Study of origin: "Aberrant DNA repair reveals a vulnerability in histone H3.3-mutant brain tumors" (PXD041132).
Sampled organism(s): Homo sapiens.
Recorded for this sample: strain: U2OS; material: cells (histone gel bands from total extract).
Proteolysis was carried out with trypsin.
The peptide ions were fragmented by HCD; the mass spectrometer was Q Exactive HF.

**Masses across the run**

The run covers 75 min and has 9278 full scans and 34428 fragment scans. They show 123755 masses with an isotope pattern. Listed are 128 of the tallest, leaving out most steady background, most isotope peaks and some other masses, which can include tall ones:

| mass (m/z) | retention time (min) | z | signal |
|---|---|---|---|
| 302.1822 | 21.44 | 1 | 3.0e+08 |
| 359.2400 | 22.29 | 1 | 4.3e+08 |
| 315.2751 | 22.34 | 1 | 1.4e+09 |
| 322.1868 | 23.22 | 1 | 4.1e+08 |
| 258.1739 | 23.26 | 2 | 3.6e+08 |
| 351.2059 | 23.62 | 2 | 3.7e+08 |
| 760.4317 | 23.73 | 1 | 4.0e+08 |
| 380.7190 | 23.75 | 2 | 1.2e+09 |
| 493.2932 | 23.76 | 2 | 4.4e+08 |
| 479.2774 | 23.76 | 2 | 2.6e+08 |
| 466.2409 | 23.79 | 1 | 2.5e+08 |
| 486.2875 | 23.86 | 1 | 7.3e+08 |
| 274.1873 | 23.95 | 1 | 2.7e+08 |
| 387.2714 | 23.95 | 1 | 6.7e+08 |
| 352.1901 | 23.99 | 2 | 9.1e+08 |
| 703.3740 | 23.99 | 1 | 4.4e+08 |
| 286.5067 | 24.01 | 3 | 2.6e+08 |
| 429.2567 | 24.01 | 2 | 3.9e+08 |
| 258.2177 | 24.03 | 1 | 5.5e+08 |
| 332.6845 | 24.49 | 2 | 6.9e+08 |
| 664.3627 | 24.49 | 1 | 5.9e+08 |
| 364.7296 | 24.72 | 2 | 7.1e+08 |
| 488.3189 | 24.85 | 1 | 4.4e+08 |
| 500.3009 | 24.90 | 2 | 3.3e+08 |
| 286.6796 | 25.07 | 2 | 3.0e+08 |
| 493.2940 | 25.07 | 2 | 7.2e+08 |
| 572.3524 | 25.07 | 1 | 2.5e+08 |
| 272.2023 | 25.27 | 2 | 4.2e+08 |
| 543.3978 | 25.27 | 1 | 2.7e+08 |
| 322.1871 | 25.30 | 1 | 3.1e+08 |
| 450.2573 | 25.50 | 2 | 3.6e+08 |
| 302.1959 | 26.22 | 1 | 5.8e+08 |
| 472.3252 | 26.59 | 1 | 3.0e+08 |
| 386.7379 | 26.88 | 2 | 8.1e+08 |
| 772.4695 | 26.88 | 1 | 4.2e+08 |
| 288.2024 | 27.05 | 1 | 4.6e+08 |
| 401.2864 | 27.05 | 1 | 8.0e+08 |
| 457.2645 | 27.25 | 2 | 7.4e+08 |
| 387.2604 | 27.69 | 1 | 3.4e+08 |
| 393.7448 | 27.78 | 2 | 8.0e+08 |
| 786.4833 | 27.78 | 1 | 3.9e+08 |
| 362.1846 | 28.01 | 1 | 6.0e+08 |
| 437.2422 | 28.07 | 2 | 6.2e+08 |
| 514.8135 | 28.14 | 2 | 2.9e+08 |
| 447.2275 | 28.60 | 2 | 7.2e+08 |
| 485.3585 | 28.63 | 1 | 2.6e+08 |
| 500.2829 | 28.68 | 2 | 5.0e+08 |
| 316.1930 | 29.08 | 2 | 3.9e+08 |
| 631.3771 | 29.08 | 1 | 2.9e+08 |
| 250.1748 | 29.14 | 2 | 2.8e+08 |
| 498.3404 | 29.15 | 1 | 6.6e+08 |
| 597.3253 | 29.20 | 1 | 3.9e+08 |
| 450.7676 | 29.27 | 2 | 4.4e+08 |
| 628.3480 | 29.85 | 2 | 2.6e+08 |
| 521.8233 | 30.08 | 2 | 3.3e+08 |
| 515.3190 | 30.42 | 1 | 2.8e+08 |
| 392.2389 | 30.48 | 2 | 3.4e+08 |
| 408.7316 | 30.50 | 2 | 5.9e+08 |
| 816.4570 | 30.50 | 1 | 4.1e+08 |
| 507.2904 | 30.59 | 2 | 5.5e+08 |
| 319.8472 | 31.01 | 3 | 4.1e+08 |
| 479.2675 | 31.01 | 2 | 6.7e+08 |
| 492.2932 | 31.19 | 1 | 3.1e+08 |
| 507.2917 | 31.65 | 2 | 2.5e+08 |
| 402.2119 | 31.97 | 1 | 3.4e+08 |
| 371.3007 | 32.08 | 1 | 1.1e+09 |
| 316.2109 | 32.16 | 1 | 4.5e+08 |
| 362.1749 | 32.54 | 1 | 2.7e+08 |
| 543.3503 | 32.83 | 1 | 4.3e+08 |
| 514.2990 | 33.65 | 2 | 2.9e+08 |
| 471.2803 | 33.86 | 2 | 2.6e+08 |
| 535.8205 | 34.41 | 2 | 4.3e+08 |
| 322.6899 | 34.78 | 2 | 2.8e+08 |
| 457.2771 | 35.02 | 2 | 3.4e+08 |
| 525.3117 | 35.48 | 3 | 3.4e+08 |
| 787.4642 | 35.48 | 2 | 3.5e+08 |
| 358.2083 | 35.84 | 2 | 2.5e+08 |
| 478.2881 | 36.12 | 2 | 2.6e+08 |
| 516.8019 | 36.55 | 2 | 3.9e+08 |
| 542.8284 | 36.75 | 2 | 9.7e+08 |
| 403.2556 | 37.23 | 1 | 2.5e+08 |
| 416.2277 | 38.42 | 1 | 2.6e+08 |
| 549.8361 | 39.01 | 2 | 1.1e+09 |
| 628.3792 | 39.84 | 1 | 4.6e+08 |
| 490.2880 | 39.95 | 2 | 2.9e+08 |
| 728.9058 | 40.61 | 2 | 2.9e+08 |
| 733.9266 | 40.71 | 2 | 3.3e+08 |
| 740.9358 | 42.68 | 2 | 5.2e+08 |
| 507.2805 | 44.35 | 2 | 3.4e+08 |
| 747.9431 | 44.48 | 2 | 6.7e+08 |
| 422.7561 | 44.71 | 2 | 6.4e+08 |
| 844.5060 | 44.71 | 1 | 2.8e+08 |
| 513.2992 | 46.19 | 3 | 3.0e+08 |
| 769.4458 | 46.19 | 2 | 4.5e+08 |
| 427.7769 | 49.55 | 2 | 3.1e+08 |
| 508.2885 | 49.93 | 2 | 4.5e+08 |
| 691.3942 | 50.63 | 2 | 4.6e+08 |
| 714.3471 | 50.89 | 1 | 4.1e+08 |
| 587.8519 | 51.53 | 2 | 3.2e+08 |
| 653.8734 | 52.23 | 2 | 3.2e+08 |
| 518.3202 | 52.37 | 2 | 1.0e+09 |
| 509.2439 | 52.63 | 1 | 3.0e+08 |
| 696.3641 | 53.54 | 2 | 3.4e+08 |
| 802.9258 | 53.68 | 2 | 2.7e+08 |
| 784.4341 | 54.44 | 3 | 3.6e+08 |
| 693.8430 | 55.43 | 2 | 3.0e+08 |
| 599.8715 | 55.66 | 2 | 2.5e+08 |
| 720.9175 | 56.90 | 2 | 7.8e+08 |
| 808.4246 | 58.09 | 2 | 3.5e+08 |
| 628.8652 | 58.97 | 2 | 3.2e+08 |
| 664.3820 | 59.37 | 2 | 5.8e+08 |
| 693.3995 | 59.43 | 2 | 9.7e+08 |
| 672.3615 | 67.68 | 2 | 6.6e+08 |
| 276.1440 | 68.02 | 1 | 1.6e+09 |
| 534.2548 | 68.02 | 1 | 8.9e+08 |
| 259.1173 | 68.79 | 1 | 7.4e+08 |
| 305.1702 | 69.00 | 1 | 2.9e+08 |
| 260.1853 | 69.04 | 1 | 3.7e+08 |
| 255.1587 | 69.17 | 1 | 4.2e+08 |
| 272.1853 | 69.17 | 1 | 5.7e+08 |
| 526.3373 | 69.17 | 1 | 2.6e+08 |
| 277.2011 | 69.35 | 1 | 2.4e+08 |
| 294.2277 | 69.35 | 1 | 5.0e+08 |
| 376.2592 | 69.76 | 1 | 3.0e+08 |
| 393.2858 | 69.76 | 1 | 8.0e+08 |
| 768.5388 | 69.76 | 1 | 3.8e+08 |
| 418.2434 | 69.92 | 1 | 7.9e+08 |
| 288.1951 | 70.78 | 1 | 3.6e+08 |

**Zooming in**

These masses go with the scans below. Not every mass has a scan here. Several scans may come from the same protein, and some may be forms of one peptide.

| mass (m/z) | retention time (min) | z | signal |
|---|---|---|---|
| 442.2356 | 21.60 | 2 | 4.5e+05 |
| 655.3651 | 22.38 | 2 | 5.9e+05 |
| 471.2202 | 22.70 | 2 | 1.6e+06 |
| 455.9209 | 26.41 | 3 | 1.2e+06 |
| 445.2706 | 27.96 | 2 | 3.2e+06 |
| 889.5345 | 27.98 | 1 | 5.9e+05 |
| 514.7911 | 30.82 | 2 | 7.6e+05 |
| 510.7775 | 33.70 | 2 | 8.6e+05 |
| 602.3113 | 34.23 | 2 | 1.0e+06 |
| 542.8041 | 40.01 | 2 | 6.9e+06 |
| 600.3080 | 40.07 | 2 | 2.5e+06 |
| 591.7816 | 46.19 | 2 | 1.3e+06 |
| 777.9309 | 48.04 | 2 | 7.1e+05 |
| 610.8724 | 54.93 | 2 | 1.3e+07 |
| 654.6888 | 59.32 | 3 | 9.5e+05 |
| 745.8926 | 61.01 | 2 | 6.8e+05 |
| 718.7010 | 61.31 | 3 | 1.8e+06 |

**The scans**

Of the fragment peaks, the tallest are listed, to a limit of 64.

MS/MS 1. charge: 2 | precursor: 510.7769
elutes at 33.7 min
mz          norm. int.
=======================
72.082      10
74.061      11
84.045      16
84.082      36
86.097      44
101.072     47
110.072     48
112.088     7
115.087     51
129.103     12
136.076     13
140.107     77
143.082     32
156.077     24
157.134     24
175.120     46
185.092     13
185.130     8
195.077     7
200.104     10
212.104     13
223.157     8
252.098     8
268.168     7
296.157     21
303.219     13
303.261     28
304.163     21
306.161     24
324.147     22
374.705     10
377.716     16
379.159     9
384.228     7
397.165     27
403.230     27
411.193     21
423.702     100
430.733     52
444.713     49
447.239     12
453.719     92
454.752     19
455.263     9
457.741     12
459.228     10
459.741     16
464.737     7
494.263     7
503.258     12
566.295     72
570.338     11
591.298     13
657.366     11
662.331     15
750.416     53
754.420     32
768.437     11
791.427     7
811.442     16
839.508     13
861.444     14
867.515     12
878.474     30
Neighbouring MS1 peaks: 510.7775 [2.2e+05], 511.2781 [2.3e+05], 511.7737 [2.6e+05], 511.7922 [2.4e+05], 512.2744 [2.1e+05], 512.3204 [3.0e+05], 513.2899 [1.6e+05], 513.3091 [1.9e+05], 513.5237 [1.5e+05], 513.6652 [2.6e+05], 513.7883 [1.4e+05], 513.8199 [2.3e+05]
Ions assigned: [(72.082, "imm(V)"), (84.045, "imm(E-H2O)"), (101.072, "imm(Q)"), (112.088, "imm(R-NH3)"), (115.087, "a(2)"), (136.076, "imm(Y)"), (143.082, "b(2)"), (175.120, "y(1)"), (304.163, "y(2)"), (403.230, "y(3)"), (430.733, "y(6)-H2O++"), (455.263, "b(4)"), (566.295, "y(4)"), (750.416, "y(5)"), (861.444, "y(6)-NH3"), (878.474, "y(6)")]
Peptide matches:
#1 AAQK(prop)YVER (0.90)

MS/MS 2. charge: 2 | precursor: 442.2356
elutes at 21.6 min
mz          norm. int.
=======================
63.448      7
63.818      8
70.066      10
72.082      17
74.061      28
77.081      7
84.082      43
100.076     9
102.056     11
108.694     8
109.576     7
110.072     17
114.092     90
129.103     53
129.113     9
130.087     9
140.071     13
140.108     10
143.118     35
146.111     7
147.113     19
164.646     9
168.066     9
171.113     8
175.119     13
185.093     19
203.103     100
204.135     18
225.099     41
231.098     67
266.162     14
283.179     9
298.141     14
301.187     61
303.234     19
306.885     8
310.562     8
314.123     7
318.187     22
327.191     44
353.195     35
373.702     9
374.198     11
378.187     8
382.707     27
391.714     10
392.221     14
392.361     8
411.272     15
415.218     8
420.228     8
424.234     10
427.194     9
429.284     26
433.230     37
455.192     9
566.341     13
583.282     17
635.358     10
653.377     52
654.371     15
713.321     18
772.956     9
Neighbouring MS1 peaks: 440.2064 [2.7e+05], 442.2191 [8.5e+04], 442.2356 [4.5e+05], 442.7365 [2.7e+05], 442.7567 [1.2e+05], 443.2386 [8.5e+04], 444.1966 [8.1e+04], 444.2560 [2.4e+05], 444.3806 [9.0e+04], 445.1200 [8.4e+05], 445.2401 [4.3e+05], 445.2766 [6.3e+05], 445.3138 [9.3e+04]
Ions assigned: [(70.066, "imm(P)"), (74.061, "a(1)"), (84.082, "imm(K-NH3)"), (102.056, "imm(E)"), (110.072, "imm(H)"), (129.103, "y(1)-H2O"), (130.087, "y(1)-NH3"), (147.113, "y(1)"), (203.103, "a(2)"), (204.135, "y(2)"), (225.099, "int(SH)"), (231.098, "b(2)"), (266.162, "int(HK)"), (283.179, "y(3)-H2O"), (301.187, "y(3)"), (318.187, "y(6)-H2O++"), (327.191, "y(6)++"), (353.195, "int(SHK)"), (382.707, "y(7)-H2O++"), (391.714, "y(7)++"), (411.272, "y(4)-H2O"), (427.194, "a(4)"), (429.284, "y(4)"), (433.230, "prec-H2O++"), (455.192, "b(4)"), (566.341, "y(5)"), (583.282, "b(5)"), (635.358, "y(6)-H2O"), (653.377, "y(6)")]
Peptide matches:
#1 TESHKPGK (0.99)

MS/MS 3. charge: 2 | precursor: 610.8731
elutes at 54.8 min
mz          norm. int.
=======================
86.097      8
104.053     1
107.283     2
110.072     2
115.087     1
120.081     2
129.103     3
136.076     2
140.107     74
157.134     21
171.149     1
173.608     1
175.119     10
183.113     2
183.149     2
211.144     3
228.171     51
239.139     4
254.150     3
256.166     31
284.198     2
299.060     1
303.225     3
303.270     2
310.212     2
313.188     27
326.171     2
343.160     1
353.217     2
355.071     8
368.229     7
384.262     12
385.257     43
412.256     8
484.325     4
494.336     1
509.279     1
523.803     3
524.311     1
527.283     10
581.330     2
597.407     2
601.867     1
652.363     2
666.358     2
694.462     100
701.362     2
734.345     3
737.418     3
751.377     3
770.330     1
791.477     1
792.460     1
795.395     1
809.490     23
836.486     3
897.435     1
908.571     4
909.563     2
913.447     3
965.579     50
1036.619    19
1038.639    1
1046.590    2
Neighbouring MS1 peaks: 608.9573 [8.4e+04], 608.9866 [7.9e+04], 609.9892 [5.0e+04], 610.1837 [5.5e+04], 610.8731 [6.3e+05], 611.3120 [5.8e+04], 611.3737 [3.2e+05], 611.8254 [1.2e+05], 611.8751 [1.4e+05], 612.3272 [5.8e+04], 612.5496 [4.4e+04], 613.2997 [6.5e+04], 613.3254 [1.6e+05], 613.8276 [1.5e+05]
Ions assigned: [(86.097, "imm(L/I)"), (157.134, "a(1)"), (175.119, "y(1)"), (183.149, "int(PL-CO)"), (211.144, "int(PL)"), (228.171, "a(2)"), (239.139, "b(2)-NH3"), (256.166, "b(2)"), (310.212, "int(PLV)"), (313.188, "b(3)"), (326.171, "int(DPL)"), (343.160, "int(AGVD)"), (368.229, "y(3)-NH3"), (384.262, "a(4)"), (385.257, "y(3)"), (412.256, "b(4)"), (484.325, "y(4)"), (527.283, "b(5)"), (597.407, "y(5)"), (601.867, "prec-H2O++"), (694.462, "y(6)"), (737.418, "b(7)"), (791.477, "y(7)-H2O"), (792.460, "y(7)-NH3"), (809.490, "y(7)"), (836.486, "b(8)"), (965.579, "y(9)"), (1036.619, "y(10)")]
Peptide matches:
#1 K(prop)AGVDPLVPLR (0.90)

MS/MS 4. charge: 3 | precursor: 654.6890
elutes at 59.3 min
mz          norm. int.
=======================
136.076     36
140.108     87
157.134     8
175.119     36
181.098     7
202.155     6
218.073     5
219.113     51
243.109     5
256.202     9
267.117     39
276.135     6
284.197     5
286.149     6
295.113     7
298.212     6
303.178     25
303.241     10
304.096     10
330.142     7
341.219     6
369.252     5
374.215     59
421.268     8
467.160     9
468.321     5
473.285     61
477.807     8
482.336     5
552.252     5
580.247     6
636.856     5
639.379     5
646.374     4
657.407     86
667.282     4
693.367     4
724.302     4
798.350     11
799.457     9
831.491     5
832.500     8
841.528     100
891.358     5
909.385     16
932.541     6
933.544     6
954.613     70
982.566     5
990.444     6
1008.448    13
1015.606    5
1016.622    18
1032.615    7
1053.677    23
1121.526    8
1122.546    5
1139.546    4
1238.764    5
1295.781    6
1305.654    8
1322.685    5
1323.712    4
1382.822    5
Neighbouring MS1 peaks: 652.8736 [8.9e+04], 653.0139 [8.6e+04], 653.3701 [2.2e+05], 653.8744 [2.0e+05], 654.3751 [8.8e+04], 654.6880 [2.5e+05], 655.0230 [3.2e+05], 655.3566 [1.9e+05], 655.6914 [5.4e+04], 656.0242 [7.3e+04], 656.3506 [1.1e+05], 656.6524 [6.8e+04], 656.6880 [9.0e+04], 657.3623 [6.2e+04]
Ions assigned: [(136.076, "imm(Y)"), (175.119, "y(1)"), (243.109, "int(GGQ)"), (256.202, "int(K(prop)V-CO)"), (267.117, "a(2)"), (284.197, "int(K(prop)V)"), (286.149, "y(2)-NH3"), (295.113, "b(2)"), (298.212, "int(LK(prop))"), (303.178, "y(2)"), (304.096, "int(MGD)"), (330.142, "int(SGGQ)"), (341.219, "int(QVL)"), (369.252, "int(K(prop)K(prop))"), (374.215, "y(3)"), (421.268, "y(6)++"), (467.160, "b(4)"), (468.321, "int(K(prop)K(prop)V)"), (473.285, "y(4)"), (477.807, "y(7)++"), (482.336, "int(LK(prop)K(prop))"), (552.252, "a(5)"), (580.247, "b(5)"), (657.407, "y(5)"), (667.282, "b(6)"), (724.302, "b(7)"), (841.528, "y(6)"), (891.358, "b(9)-H2O"), (909.385, "b(9)"), (954.613, "y(7)"), (990.444, "b(10)-H2O"), (1008.448, "b(10)"), (1053.677, "y(8)"), (1121.526, "b(11)"), (1238.764, "y(10)"), (1295.781, "y(11)"), (1305.654, "b(12)"), (1382.822, "y(12)")]
Peptide matches:
#1 YMGDLSGGQVLK(prop)K(prop)VAQR (0.90)

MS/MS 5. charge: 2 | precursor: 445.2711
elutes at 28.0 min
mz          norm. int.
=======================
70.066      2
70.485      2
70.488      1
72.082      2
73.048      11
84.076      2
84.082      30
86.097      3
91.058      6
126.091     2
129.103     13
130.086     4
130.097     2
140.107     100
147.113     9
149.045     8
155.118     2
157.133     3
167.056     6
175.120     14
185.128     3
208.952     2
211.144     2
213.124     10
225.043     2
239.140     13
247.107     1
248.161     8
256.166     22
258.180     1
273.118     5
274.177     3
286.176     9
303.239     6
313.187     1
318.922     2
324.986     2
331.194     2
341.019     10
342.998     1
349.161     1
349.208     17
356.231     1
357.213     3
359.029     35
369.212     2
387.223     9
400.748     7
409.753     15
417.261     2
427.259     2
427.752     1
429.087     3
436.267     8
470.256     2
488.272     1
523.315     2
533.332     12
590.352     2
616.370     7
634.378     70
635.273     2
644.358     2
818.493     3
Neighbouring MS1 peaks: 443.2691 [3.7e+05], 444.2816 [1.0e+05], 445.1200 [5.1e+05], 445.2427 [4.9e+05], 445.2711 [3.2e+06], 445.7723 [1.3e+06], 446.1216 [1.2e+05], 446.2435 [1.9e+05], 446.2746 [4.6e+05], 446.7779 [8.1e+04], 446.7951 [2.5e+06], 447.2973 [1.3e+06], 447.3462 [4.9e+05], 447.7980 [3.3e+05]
Ions assigned: [(84.082, "imm(K-NH3)"), (129.103, "y(1)-H2O"), (130.086, "y(1)-NH3"), (147.113, "y(1)"), (239.140, "b(2)-NH3"), (248.161, "y(2)"), (256.166, "b(2)"), (331.194, "y(3)-H2O"), (349.208, "y(3)"), (357.213, "b(3)"), (369.212, "int(TK(prop)T-H2O)"), (387.223, "int(TK(prop)T)"), (400.748, "y(6)-H2O++"), (409.753, "y(6)++"), (436.267, "prec-H2O++"), (488.272, "int(TK(prop)TT)"), (533.332, "y(4)"), (616.370, "y(5)-H2O"), (634.378, "y(5)"), (818.493, "y(6)")]
Peptide matches:
#1 AK(prop)TK(prop)TTK (0.90)

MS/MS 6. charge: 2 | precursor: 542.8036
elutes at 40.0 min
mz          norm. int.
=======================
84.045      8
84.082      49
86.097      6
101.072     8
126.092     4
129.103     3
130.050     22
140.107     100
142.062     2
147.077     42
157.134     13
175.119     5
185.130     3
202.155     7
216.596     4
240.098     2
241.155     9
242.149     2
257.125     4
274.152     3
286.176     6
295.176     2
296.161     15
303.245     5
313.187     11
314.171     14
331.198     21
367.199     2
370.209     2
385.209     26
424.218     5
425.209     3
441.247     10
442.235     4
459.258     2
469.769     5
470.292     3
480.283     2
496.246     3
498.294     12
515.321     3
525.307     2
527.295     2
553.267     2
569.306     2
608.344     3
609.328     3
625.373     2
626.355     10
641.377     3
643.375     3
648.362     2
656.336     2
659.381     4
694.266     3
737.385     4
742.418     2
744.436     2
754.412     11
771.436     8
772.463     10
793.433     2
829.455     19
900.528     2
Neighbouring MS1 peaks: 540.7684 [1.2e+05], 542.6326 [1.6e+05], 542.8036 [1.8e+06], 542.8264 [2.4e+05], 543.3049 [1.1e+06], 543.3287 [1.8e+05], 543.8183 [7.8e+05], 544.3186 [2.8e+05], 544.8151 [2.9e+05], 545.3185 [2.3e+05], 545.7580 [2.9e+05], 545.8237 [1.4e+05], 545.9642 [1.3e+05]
Ions assigned: [(84.045, "imm(E-H2O)"), (84.082, "imm(K-NH3)"), (86.097, "imm(L/I)"), (101.072, "imm(Q)"), (130.050, "y(1)-NH3"), (147.077, "y(1)"), (157.134, "a(1)"), (185.130, "b(1)"), (242.149, "int(LQ)"), (257.125, "int(QQ)"), (286.176, "a(2)"), (296.161, "b(2)-H2O"), (313.187, "y(2)-H2O"), (314.171, "b(2)"), (331.198, "y(2)"), (367.199, "b(3)-H2O"), (370.209, "int(LQQ)"), (385.209, "b(3)"), (441.247, "y(3)-H2O"), (442.235, "y(3)-NH3"), (459.258, "y(3)"), (469.769, "b(7)++"), (480.283, "b(4)-H2O"), (498.294, "b(4)"), (569.306, "y(4)-H2O"), (608.344, "b(5)-H2O"), (609.328, "b(5)-NH3"), (626.355, "b(5)"), (737.385, "b(6)-NH3"), (754.412, "b(6)"), (771.436, "y(6)")]
Peptide matches:
#1 (prop)-KEALQQK(prop)Q (0.65)
#2 K(prop)EALQQK(prop)Q (0.25)
The fragments leave the site open.

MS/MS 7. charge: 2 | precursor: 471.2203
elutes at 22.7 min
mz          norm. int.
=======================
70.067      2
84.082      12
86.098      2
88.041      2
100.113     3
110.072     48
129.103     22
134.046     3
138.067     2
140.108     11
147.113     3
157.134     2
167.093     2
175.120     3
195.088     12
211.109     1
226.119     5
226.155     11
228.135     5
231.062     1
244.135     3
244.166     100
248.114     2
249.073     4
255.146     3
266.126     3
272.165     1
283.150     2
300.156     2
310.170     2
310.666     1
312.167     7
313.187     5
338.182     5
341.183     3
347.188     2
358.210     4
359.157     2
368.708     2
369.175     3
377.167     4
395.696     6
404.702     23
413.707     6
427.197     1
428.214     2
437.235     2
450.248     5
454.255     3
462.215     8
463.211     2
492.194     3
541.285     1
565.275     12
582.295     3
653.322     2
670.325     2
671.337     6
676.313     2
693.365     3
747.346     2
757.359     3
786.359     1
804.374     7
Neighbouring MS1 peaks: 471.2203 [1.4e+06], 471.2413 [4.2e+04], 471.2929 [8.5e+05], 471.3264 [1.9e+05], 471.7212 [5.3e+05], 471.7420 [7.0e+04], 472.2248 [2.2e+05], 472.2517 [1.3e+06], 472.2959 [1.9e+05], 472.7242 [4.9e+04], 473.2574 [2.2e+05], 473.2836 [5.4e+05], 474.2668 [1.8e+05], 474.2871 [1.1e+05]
Ions assigned: [(84.082, "imm(K-NH3)"), (88.041, "imm(D)"), (110.072, "imm(H)"), (134.046, "y(1)"), (167.093, "a(2)"), (195.088, "b(2)"), (231.062, "y(2)-H2O"), (248.114, "b(3)-H2O"), (249.073, "y(2)"), (266.126, "b(3)"), (313.187, "int(GAK(prop))"), (338.182, "b(6)-H2O++"), (347.188, "b(6)++"), (359.157, "y(3)-H2O"), (377.167, "y(3)"), (395.696, "b(7)-H2O++"), (404.702, "b(7)++"), (428.214, "int(GAK(prop)D)"), (450.248, "b(4)"), (462.215, "prec-H2O++"), (492.194, "y(4)"), (565.275, "b(5)"), (676.313, "y(5)"), (693.365, "b(6)"), (747.346, "y(6)"), (786.359, "y(7)-H2O"), (804.374, "y(7)")]
Peptide matches:
#1 HGAK(prop)DKDD (0.90)

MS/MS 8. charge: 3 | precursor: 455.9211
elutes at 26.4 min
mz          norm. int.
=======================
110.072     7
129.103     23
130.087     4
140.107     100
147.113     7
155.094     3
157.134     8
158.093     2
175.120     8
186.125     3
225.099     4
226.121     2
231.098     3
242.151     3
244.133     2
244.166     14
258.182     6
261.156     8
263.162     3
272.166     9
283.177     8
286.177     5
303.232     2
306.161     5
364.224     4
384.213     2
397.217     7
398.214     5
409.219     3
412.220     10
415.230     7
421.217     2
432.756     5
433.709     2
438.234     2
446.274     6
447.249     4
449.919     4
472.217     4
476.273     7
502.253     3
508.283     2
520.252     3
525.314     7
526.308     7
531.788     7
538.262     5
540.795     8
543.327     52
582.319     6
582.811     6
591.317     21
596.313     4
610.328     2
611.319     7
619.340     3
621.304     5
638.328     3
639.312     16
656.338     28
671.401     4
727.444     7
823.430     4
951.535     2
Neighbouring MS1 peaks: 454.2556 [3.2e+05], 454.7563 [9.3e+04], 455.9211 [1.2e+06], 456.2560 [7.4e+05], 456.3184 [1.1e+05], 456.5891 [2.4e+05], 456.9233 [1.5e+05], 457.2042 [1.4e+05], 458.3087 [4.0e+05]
Ions assigned: [(110.072, "imm(H)"), (129.103, "y(1)-H2O"), (130.087, "y(1)-NH3"), (147.113, "y(1)"), (157.134, "a(1)"), (186.125, "int(GK)"), (225.099, "int(SH)"), (231.098, "int(TE)"), (244.133, "y(2)-NH3"), (258.182, "a(2)"), (261.156, "y(2)"), (272.166, "y(5)++"), (283.177, "int(PGK)"), (286.177, "b(2)"), (364.224, "y(6)++"), (397.217, "int(PGKN)"), (409.219, "int(SHK(prop))"), (412.220, "b(6)++"), (432.756, "y(7)++"), (446.274, "y(4)"), (449.919, "prec-H2O+++"), (476.273, "y(8)++"), (502.253, "b(4)"), (531.788, "y(9)-H2O++"), (538.262, "int(ESHK(prop))"), (540.795, "y(9)++"), (543.327, "y(5)"), (582.319, "y(10)-H2O++"), (582.811, "y(10)-NH3++"), (591.317, "y(10)++"), (610.328, "b(10)++"), (611.319, "a(5)"), (621.304, "b(5)-H2O"), (639.312, "b(5)"), (727.444, "y(6)"), (823.430, "b(6)"), (951.535, "y(8)")]
Peptide matches:
#1 K(prop)TESHK(prop)PGKNK (0.45)
#2 (prop)-KTESHK(prop)PGKNK (0.45)
The fragments leave the site open.

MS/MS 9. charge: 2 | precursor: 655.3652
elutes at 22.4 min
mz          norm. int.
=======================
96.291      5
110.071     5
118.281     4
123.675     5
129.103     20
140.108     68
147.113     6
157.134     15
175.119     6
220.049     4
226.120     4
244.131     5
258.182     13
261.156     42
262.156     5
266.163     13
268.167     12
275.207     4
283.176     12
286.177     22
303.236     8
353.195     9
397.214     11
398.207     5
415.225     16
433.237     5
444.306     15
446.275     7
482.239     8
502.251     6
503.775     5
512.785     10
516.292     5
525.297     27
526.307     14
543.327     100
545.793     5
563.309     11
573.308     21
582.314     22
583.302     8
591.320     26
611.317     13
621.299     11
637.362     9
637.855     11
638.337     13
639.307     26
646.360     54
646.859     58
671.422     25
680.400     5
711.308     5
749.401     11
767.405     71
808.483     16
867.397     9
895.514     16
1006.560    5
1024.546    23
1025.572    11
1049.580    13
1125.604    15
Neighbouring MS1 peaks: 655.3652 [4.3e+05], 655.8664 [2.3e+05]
Ions assigned: [(110.071, "imm(H)"), (129.103, "y(1)-H2O"), (147.113, "y(1)"), (157.134, "a(1)"), (244.131, "y(2)-NH3"), (258.182, "a(2)"), (261.156, "y(2)"), (266.163, "int(HK)"), (268.167, "b(2)-H2O"), (283.176, "int(KPG)"), (286.177, "b(2)"), (353.195, "int(SHK)"), (397.214, "b(3)-H2O"), (415.225, "b(3)"), (446.275, "y(4)"), (482.239, "int(ESHK)"), (502.251, "b(4)"), (503.775, "y(9)-H2O++"), (512.785, "y(9)++"), (516.292, "b(9)-H2O++"), (525.297, "b(9)++"), (543.327, "y(5)"), (563.309, "y(10)++"), (573.308, "b(10)-H2O++"), (582.314, "b(10)++"), (611.317, "a(5)"), (621.299, "b(5)-H2O"), (639.307, "b(5)"), (646.360, "prec-H2O++"), (646.859, "prec-NH3++"), (671.422, "y(6)"), (749.401, "b(6)-H2O"), (767.405, "b(6)"), (808.483, "y(7)"), (895.514, "y(8)"), (1024.546, "y(9)"), (1049.580, "b(9)"), (1125.604, "y(10)")]
Peptide matches:
#1 K(prop)TESHKPGKNK (0.75)
#2 (prop)-KTESHKPGKNK (0.15)
The fragments leave the site open.

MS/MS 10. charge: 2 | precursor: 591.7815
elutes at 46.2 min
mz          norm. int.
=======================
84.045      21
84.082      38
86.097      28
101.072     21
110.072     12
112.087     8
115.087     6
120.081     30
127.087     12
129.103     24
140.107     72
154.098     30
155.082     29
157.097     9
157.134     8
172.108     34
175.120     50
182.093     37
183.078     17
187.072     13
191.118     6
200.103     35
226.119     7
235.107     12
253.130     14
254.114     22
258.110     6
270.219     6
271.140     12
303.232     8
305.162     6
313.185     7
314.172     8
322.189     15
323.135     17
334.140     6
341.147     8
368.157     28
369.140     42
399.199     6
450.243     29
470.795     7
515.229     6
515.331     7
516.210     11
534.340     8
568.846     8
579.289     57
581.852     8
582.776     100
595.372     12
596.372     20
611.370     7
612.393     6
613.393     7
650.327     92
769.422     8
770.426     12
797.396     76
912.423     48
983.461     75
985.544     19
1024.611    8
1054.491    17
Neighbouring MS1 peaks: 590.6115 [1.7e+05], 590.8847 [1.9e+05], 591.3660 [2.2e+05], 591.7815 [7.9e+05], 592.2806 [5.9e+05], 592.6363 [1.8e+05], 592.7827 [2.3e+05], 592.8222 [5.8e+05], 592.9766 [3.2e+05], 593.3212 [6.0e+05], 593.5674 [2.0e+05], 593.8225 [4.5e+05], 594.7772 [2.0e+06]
Ions assigned: [(84.045, "imm(E-H2O)"), (101.072, "a(1)"), (112.087, "imm(R-NH3)"), (120.081, "imm(F)"), (172.108, "a(2)"), (175.120, "y(1)"), (182.093, "b(2)-H2O"), (183.078, "b(2)-NH3"), (187.072, "int(AD)"), (200.103, "b(2)"), (253.130, "b(3)-H2O"), (254.114, "b(3)-NH3"), (258.110, "int(EQ)"), (271.140, "b(3)"), (305.162, "y(2)-NH3"), (322.189, "y(2)"), (334.140, "int(ADF)"), (368.157, "b(4)-H2O"), (369.140, "b(4)-NH3"), (399.199, "y(6)++"), (450.243, "y(3)"), (515.229, "b(5)-H2O"), (516.210, "b(5)-NH3"), (579.289, "y(4)"), (582.776, "prec-H2O++"), (650.327, "y(5)"), (797.396, "y(6)"), (912.423, "y(7)"), (983.461, "y(8)"), (1054.491, "y(9)")]
Peptide matches:
#1 QAADFAEQFR (0.99)

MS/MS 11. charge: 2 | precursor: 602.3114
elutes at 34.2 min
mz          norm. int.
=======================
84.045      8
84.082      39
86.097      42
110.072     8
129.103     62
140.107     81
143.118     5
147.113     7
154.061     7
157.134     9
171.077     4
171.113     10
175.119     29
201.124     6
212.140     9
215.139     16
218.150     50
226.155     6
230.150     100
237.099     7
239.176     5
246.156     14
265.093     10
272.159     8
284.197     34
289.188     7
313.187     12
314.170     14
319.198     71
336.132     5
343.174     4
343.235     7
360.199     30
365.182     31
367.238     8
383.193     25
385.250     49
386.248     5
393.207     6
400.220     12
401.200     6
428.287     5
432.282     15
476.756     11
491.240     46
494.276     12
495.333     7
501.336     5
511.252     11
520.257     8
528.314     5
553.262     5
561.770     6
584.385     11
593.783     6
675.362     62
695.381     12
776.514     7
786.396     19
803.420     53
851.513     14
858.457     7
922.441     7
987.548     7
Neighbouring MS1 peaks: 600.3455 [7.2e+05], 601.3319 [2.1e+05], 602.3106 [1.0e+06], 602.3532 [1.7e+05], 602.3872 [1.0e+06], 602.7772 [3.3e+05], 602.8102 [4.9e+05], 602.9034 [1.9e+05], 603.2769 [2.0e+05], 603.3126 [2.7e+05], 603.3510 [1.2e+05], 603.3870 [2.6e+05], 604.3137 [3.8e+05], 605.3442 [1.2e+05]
Ions assigned: [(84.045, "imm(E-H2O)"), (175.119, "y(1)"), (246.156, "y(2)"), (343.174, "y(3)-NH3"), (360.199, "y(3)"), (383.193, "b(3)-H2O"), (400.220, "int(SK(prop)Q)"), (401.200, "b(3)"), (491.240, "y(4)"), (494.276, "y(7)++"), (511.252, "b(4)-H2O"), (675.362, "y(5)"), (786.396, "y(6)-NH3"), (803.420, "y(6)"), (987.548, "y(7)")]
Peptide matches:
#1 ESK(prop)QK(prop)MNAR (0.90)

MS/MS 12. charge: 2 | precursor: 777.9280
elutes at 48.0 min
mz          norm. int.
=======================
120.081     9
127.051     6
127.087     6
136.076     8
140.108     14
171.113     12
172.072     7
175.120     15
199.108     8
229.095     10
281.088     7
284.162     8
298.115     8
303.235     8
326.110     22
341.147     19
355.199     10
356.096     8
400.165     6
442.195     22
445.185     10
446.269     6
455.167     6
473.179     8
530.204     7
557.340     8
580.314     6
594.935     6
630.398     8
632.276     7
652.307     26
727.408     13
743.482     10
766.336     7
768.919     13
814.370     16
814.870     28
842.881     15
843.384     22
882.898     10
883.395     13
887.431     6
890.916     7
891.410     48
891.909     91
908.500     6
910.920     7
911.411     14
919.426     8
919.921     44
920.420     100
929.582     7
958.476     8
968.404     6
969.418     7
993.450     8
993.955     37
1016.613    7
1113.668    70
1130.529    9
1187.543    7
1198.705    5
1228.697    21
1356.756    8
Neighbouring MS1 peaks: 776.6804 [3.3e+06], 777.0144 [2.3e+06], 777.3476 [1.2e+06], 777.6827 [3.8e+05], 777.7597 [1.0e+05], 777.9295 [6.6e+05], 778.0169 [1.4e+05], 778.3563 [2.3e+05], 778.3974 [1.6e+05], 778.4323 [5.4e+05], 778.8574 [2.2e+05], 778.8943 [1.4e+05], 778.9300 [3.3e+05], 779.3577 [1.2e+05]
Ions assigned: [(171.113, "a(2)"), (175.120, "y(1)"), (199.108, "b(2)"), (341.147, "int(PQD)"), (442.195, "b(4)"), (557.340, "y(9)++"), (630.398, "y(4)"), (727.408, "y(12)++"), (743.482, "y(5)"), (768.919, "prec-H2O++"), (929.582, "y(7)"), (1016.613, "y(8)"), (1113.668, "y(9)"), (1228.697, "y(10)"), (1356.756, "y(11)")]
Peptide matches:
#1 TPQDPSSVLK(prop)K(prop)SR (0.90)

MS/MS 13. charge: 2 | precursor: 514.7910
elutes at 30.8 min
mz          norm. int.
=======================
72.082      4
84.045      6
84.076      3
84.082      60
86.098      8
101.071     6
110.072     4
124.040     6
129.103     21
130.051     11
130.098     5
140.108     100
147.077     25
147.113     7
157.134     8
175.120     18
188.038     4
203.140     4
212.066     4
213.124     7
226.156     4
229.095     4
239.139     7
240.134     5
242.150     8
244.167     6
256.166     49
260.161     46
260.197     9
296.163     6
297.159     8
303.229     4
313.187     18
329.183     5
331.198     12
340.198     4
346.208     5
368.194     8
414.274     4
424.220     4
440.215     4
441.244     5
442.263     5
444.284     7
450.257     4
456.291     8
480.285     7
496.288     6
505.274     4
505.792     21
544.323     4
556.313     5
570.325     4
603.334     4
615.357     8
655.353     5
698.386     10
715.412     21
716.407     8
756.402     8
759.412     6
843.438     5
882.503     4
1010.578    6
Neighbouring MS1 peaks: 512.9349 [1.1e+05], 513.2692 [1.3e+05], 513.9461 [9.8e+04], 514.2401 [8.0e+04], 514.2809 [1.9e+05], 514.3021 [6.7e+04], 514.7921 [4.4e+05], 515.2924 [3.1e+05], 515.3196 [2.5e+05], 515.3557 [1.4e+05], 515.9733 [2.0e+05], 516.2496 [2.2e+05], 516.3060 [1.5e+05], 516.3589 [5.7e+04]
Ions assigned: [(84.045, "imm(E-H2O)"), (84.082, "imm(K-NH3)"), (86.098, "imm(L/I)"), (101.071, "imm(Q)"), (130.051, "y(1)-NH3"), (147.077, "y(1)"), (213.124, "b(4)-NH3++"), (240.134, "b(2)-H2O"), (313.187, "y(2)-H2O"), (329.183, "b(3)"), (331.198, "y(2)"), (414.274, "a(4)"), (441.244, "y(3)-H2O"), (442.263, "b(4)"), (505.792, "prec-H2O++"), (570.325, "b(5)"), (698.386, "b(6)"), (882.503, "b(7)")]
Peptide matches:
#1 KEALQQK(prop)Q (0.90)

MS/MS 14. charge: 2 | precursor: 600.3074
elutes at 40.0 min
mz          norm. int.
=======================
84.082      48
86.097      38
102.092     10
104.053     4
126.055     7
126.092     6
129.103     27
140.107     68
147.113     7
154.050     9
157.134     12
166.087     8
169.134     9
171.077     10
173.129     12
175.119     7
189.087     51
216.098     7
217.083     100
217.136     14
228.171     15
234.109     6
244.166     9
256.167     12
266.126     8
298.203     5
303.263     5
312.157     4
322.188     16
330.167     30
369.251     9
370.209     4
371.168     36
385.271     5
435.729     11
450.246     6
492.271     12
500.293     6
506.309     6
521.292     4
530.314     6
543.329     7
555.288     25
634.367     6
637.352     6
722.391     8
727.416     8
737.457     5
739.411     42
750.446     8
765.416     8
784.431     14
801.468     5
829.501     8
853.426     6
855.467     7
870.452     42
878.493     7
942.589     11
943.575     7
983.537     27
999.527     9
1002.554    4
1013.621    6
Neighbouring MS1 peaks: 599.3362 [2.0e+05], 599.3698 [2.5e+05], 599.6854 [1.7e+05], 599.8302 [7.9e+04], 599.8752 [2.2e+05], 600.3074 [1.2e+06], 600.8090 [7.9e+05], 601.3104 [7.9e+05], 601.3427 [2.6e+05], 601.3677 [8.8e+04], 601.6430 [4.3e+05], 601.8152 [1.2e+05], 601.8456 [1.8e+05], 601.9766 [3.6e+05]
Ions assigned: [(86.097, "imm(L/I)"), (104.053, "imm(M)"), (189.087, "a(2)"), (216.098, "y(2)-H2O"), (217.083, "b(2)"), (234.109, "y(2)"), (266.126, "int(HQ)"), (312.157, "b(3)-H2O"), (322.188, "int(K(prop)H)"), (330.167, "b(3)"), (369.251, "int(K(prop)K(prop))"), (370.209, "y(5)++"), (371.168, "y(3)"), (435.729, "y(6)++"), (450.246, "int(K(prop)HQ)"), (492.271, "y(7)++"), (500.293, "int(MK(prop)K(prop))"), (506.309, "int(K(prop)K(prop)H)"), (555.288, "y(4)"), (634.367, "int(K(prop)K(prop)HQ)"), (637.352, "int(MK(prop)K(prop)H)"), (722.391, "y(5)-NH3"), (739.411, "y(5)"), (853.426, "y(6)-NH3"), (870.452, "y(6)"), (983.537, "y(7)")]
Peptide matches:
#1 SELMK(prop)K(prop)HQS (0.90)

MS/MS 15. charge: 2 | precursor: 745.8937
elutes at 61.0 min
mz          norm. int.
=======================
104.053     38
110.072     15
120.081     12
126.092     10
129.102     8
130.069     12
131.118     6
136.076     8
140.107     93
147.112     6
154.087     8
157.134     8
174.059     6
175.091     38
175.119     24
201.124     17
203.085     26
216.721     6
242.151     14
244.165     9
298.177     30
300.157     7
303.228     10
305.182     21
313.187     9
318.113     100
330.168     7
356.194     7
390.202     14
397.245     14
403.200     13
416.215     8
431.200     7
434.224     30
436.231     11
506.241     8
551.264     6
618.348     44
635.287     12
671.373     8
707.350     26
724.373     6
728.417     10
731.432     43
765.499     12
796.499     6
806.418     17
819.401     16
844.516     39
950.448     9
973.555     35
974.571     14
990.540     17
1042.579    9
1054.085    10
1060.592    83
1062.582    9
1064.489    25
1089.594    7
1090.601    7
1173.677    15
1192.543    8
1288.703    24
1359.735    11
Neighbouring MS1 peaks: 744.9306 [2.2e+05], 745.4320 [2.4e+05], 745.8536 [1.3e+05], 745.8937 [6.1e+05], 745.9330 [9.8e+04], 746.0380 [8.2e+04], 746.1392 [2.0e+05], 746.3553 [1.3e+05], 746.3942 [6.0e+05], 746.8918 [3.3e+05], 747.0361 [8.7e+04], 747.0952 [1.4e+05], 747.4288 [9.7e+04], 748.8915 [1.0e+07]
Ions assigned: [(104.053, "imm(M)"), (129.102, "y(1)-H2O"), (147.112, "y(1)"), (175.091, "a(2)"), (201.124, "int(LS)"), (203.085, "b(2)"), (300.157, "int(ADL)"), (305.182, "y(3)"), (318.113, "b(3)"), (330.168, "int(LSE)"), (403.200, "a(4)"), (416.215, "y(4)-H2O"), (431.200, "b(4)"), (434.224, "y(4)"), (618.348, "y(5)"), (671.373, "y(12)-H2O++"), (731.432, "y(6)"), (844.516, "y(7)"), (973.555, "y(8)"), (1042.579, "y(9)-H2O"), (1060.592, "y(9)"), (1173.677, "y(10)"), (1288.703, "y(11)"), (1359.735, "y(12)")]
Peptide matches:
#1 MADLSELLK(prop)EGTK (0.90)

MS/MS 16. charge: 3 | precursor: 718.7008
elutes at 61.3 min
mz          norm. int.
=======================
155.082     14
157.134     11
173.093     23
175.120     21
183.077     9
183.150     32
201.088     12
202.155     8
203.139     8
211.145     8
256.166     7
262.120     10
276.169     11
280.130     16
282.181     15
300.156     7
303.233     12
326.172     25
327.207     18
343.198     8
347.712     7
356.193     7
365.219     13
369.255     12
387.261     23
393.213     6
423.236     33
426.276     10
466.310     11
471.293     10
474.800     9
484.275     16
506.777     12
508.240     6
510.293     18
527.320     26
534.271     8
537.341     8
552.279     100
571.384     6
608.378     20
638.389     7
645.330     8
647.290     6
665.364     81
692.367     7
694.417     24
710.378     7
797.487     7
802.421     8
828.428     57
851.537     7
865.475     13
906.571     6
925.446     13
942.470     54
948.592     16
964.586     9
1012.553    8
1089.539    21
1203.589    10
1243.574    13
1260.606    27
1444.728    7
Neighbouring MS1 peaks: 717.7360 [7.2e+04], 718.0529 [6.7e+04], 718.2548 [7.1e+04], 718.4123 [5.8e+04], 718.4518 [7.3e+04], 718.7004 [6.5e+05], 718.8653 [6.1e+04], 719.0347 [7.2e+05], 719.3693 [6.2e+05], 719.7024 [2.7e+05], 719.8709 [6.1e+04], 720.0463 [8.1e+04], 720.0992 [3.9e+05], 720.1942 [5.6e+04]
Ions assigned: [(173.093, "a(2)"), (175.120, "y(1)"), (183.077, "b(2)-H2O"), (183.150, "int(PI-CO)"), (201.088, "b(2)"), (211.145, "int(PI)"), (262.120, "int(NF)"), (276.169, "y(2)"), (280.130, "b(3)-H2O"), (282.181, "int(API)"), (300.156, "int(DK(prop))"), (326.172, "int(PID)"), (356.193, "int(K(prop)GN)"), (393.213, "b(4)-H2O"), (423.236, "y(3)"), (426.276, "int(K(prop)K(prop)G)"), (484.275, "int(DK(prop)K(prop))"), (508.240, "b(5)-H2O"), (510.293, "int(PIDK(prop))"), (534.271, "y(4)-H2O"), (552.279, "y(4)"), (665.364, "y(5)"), (692.367, "b(6)-H2O"), (694.417, "int(PIDK(prop)K(prop))"), (710.378, "b(6)"), (828.428, "y(6)"), (925.446, "y(7)-NH3"), (942.470, "y(7)"), (1089.539, "y(8)"), (1203.589, "y(9)"), (1243.574, "y(10)-NH3"), (1260.606, "y(10)"), (1444.728, "y(11)")]
Peptide matches:
#1 EAPIDK(prop)K(prop)GNFNYIEFTR (0.90)

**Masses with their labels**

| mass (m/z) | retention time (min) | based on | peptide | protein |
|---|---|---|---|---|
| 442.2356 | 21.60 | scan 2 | TESHKPGK | H2AC21 |
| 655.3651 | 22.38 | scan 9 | K(prop)TESHKPGKNK (site uncertain) | H2AC21 |
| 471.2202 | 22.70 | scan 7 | HGAK(prop)DKDD | MYL12B (or a close relative) |
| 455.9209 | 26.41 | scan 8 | K(prop)TESHK(prop)PGKNK (site uncertain) | H2AC21 |
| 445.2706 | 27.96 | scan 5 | AK(prop)TK(prop)TTK | MYL12B |
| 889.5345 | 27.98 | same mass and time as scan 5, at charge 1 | AK(prop)TK(prop)TTK | MYL12B |
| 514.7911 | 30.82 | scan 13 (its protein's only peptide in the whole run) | KEALQQK(prop)Q | LSM2 (rests on one peptide) |
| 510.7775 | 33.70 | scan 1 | AAQK(prop)YVER | HMOX2 |
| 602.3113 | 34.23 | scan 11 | ESK(prop)QK(prop)MNAR | DNAJC9 |
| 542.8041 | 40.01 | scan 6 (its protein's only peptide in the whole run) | (prop)-KEALQQK(prop)Q (site uncertain) | LSM2 (rests on one peptide) |
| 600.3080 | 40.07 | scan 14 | SELMK(prop)K(prop)HQS | CDKN2AIPNL |
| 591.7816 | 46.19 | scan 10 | QAADFAEQFR | CDKN2AIPNL |
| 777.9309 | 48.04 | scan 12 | TPQDPSSVLK(prop)K(prop)SR | GNL1 |
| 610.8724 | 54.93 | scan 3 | K(prop)AGVDPLVPLR | NAGK |
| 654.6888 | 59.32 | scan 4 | YMGDLSGGQVLK(prop)K(prop)VAQR | HMOX2 |
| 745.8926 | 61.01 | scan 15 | MADLSELLK(prop)EGTK | HMOX2 |
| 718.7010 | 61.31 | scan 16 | EAPIDK(prop)K(prop)GNFNYIEFTR | MYL12B (or a close relative) |

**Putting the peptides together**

- Scans 1, 4 and 15: 3 peptides of Heme oxygenase 2 (HMOX2, P30519). These scans cover residues 30-42, 130-137 and 157-173 of its 316 residues.
- Scans 2, 8 and 9: 2 peptides of Histone H2A type 2-B (H2AC21, Q8IUE6). These scans cover residues 120-130 of its 130 residues.
- Scans 5, 7 and 16: 3 peptides of Myosin regulatory light chain 12B (MYL12B, O14950). These scans cover residues 6-12, 145-161 and 165-172 of its 172 residues. 2 of the peptides could also come from a close relative.
- Scans 10 and 14: 2 peptides of CDKN2AIP N-terminal-like protein (CDKN2AIPNL, Q96HQ2). These scans cover residues 19-28 and 108-116 of its 116 residues.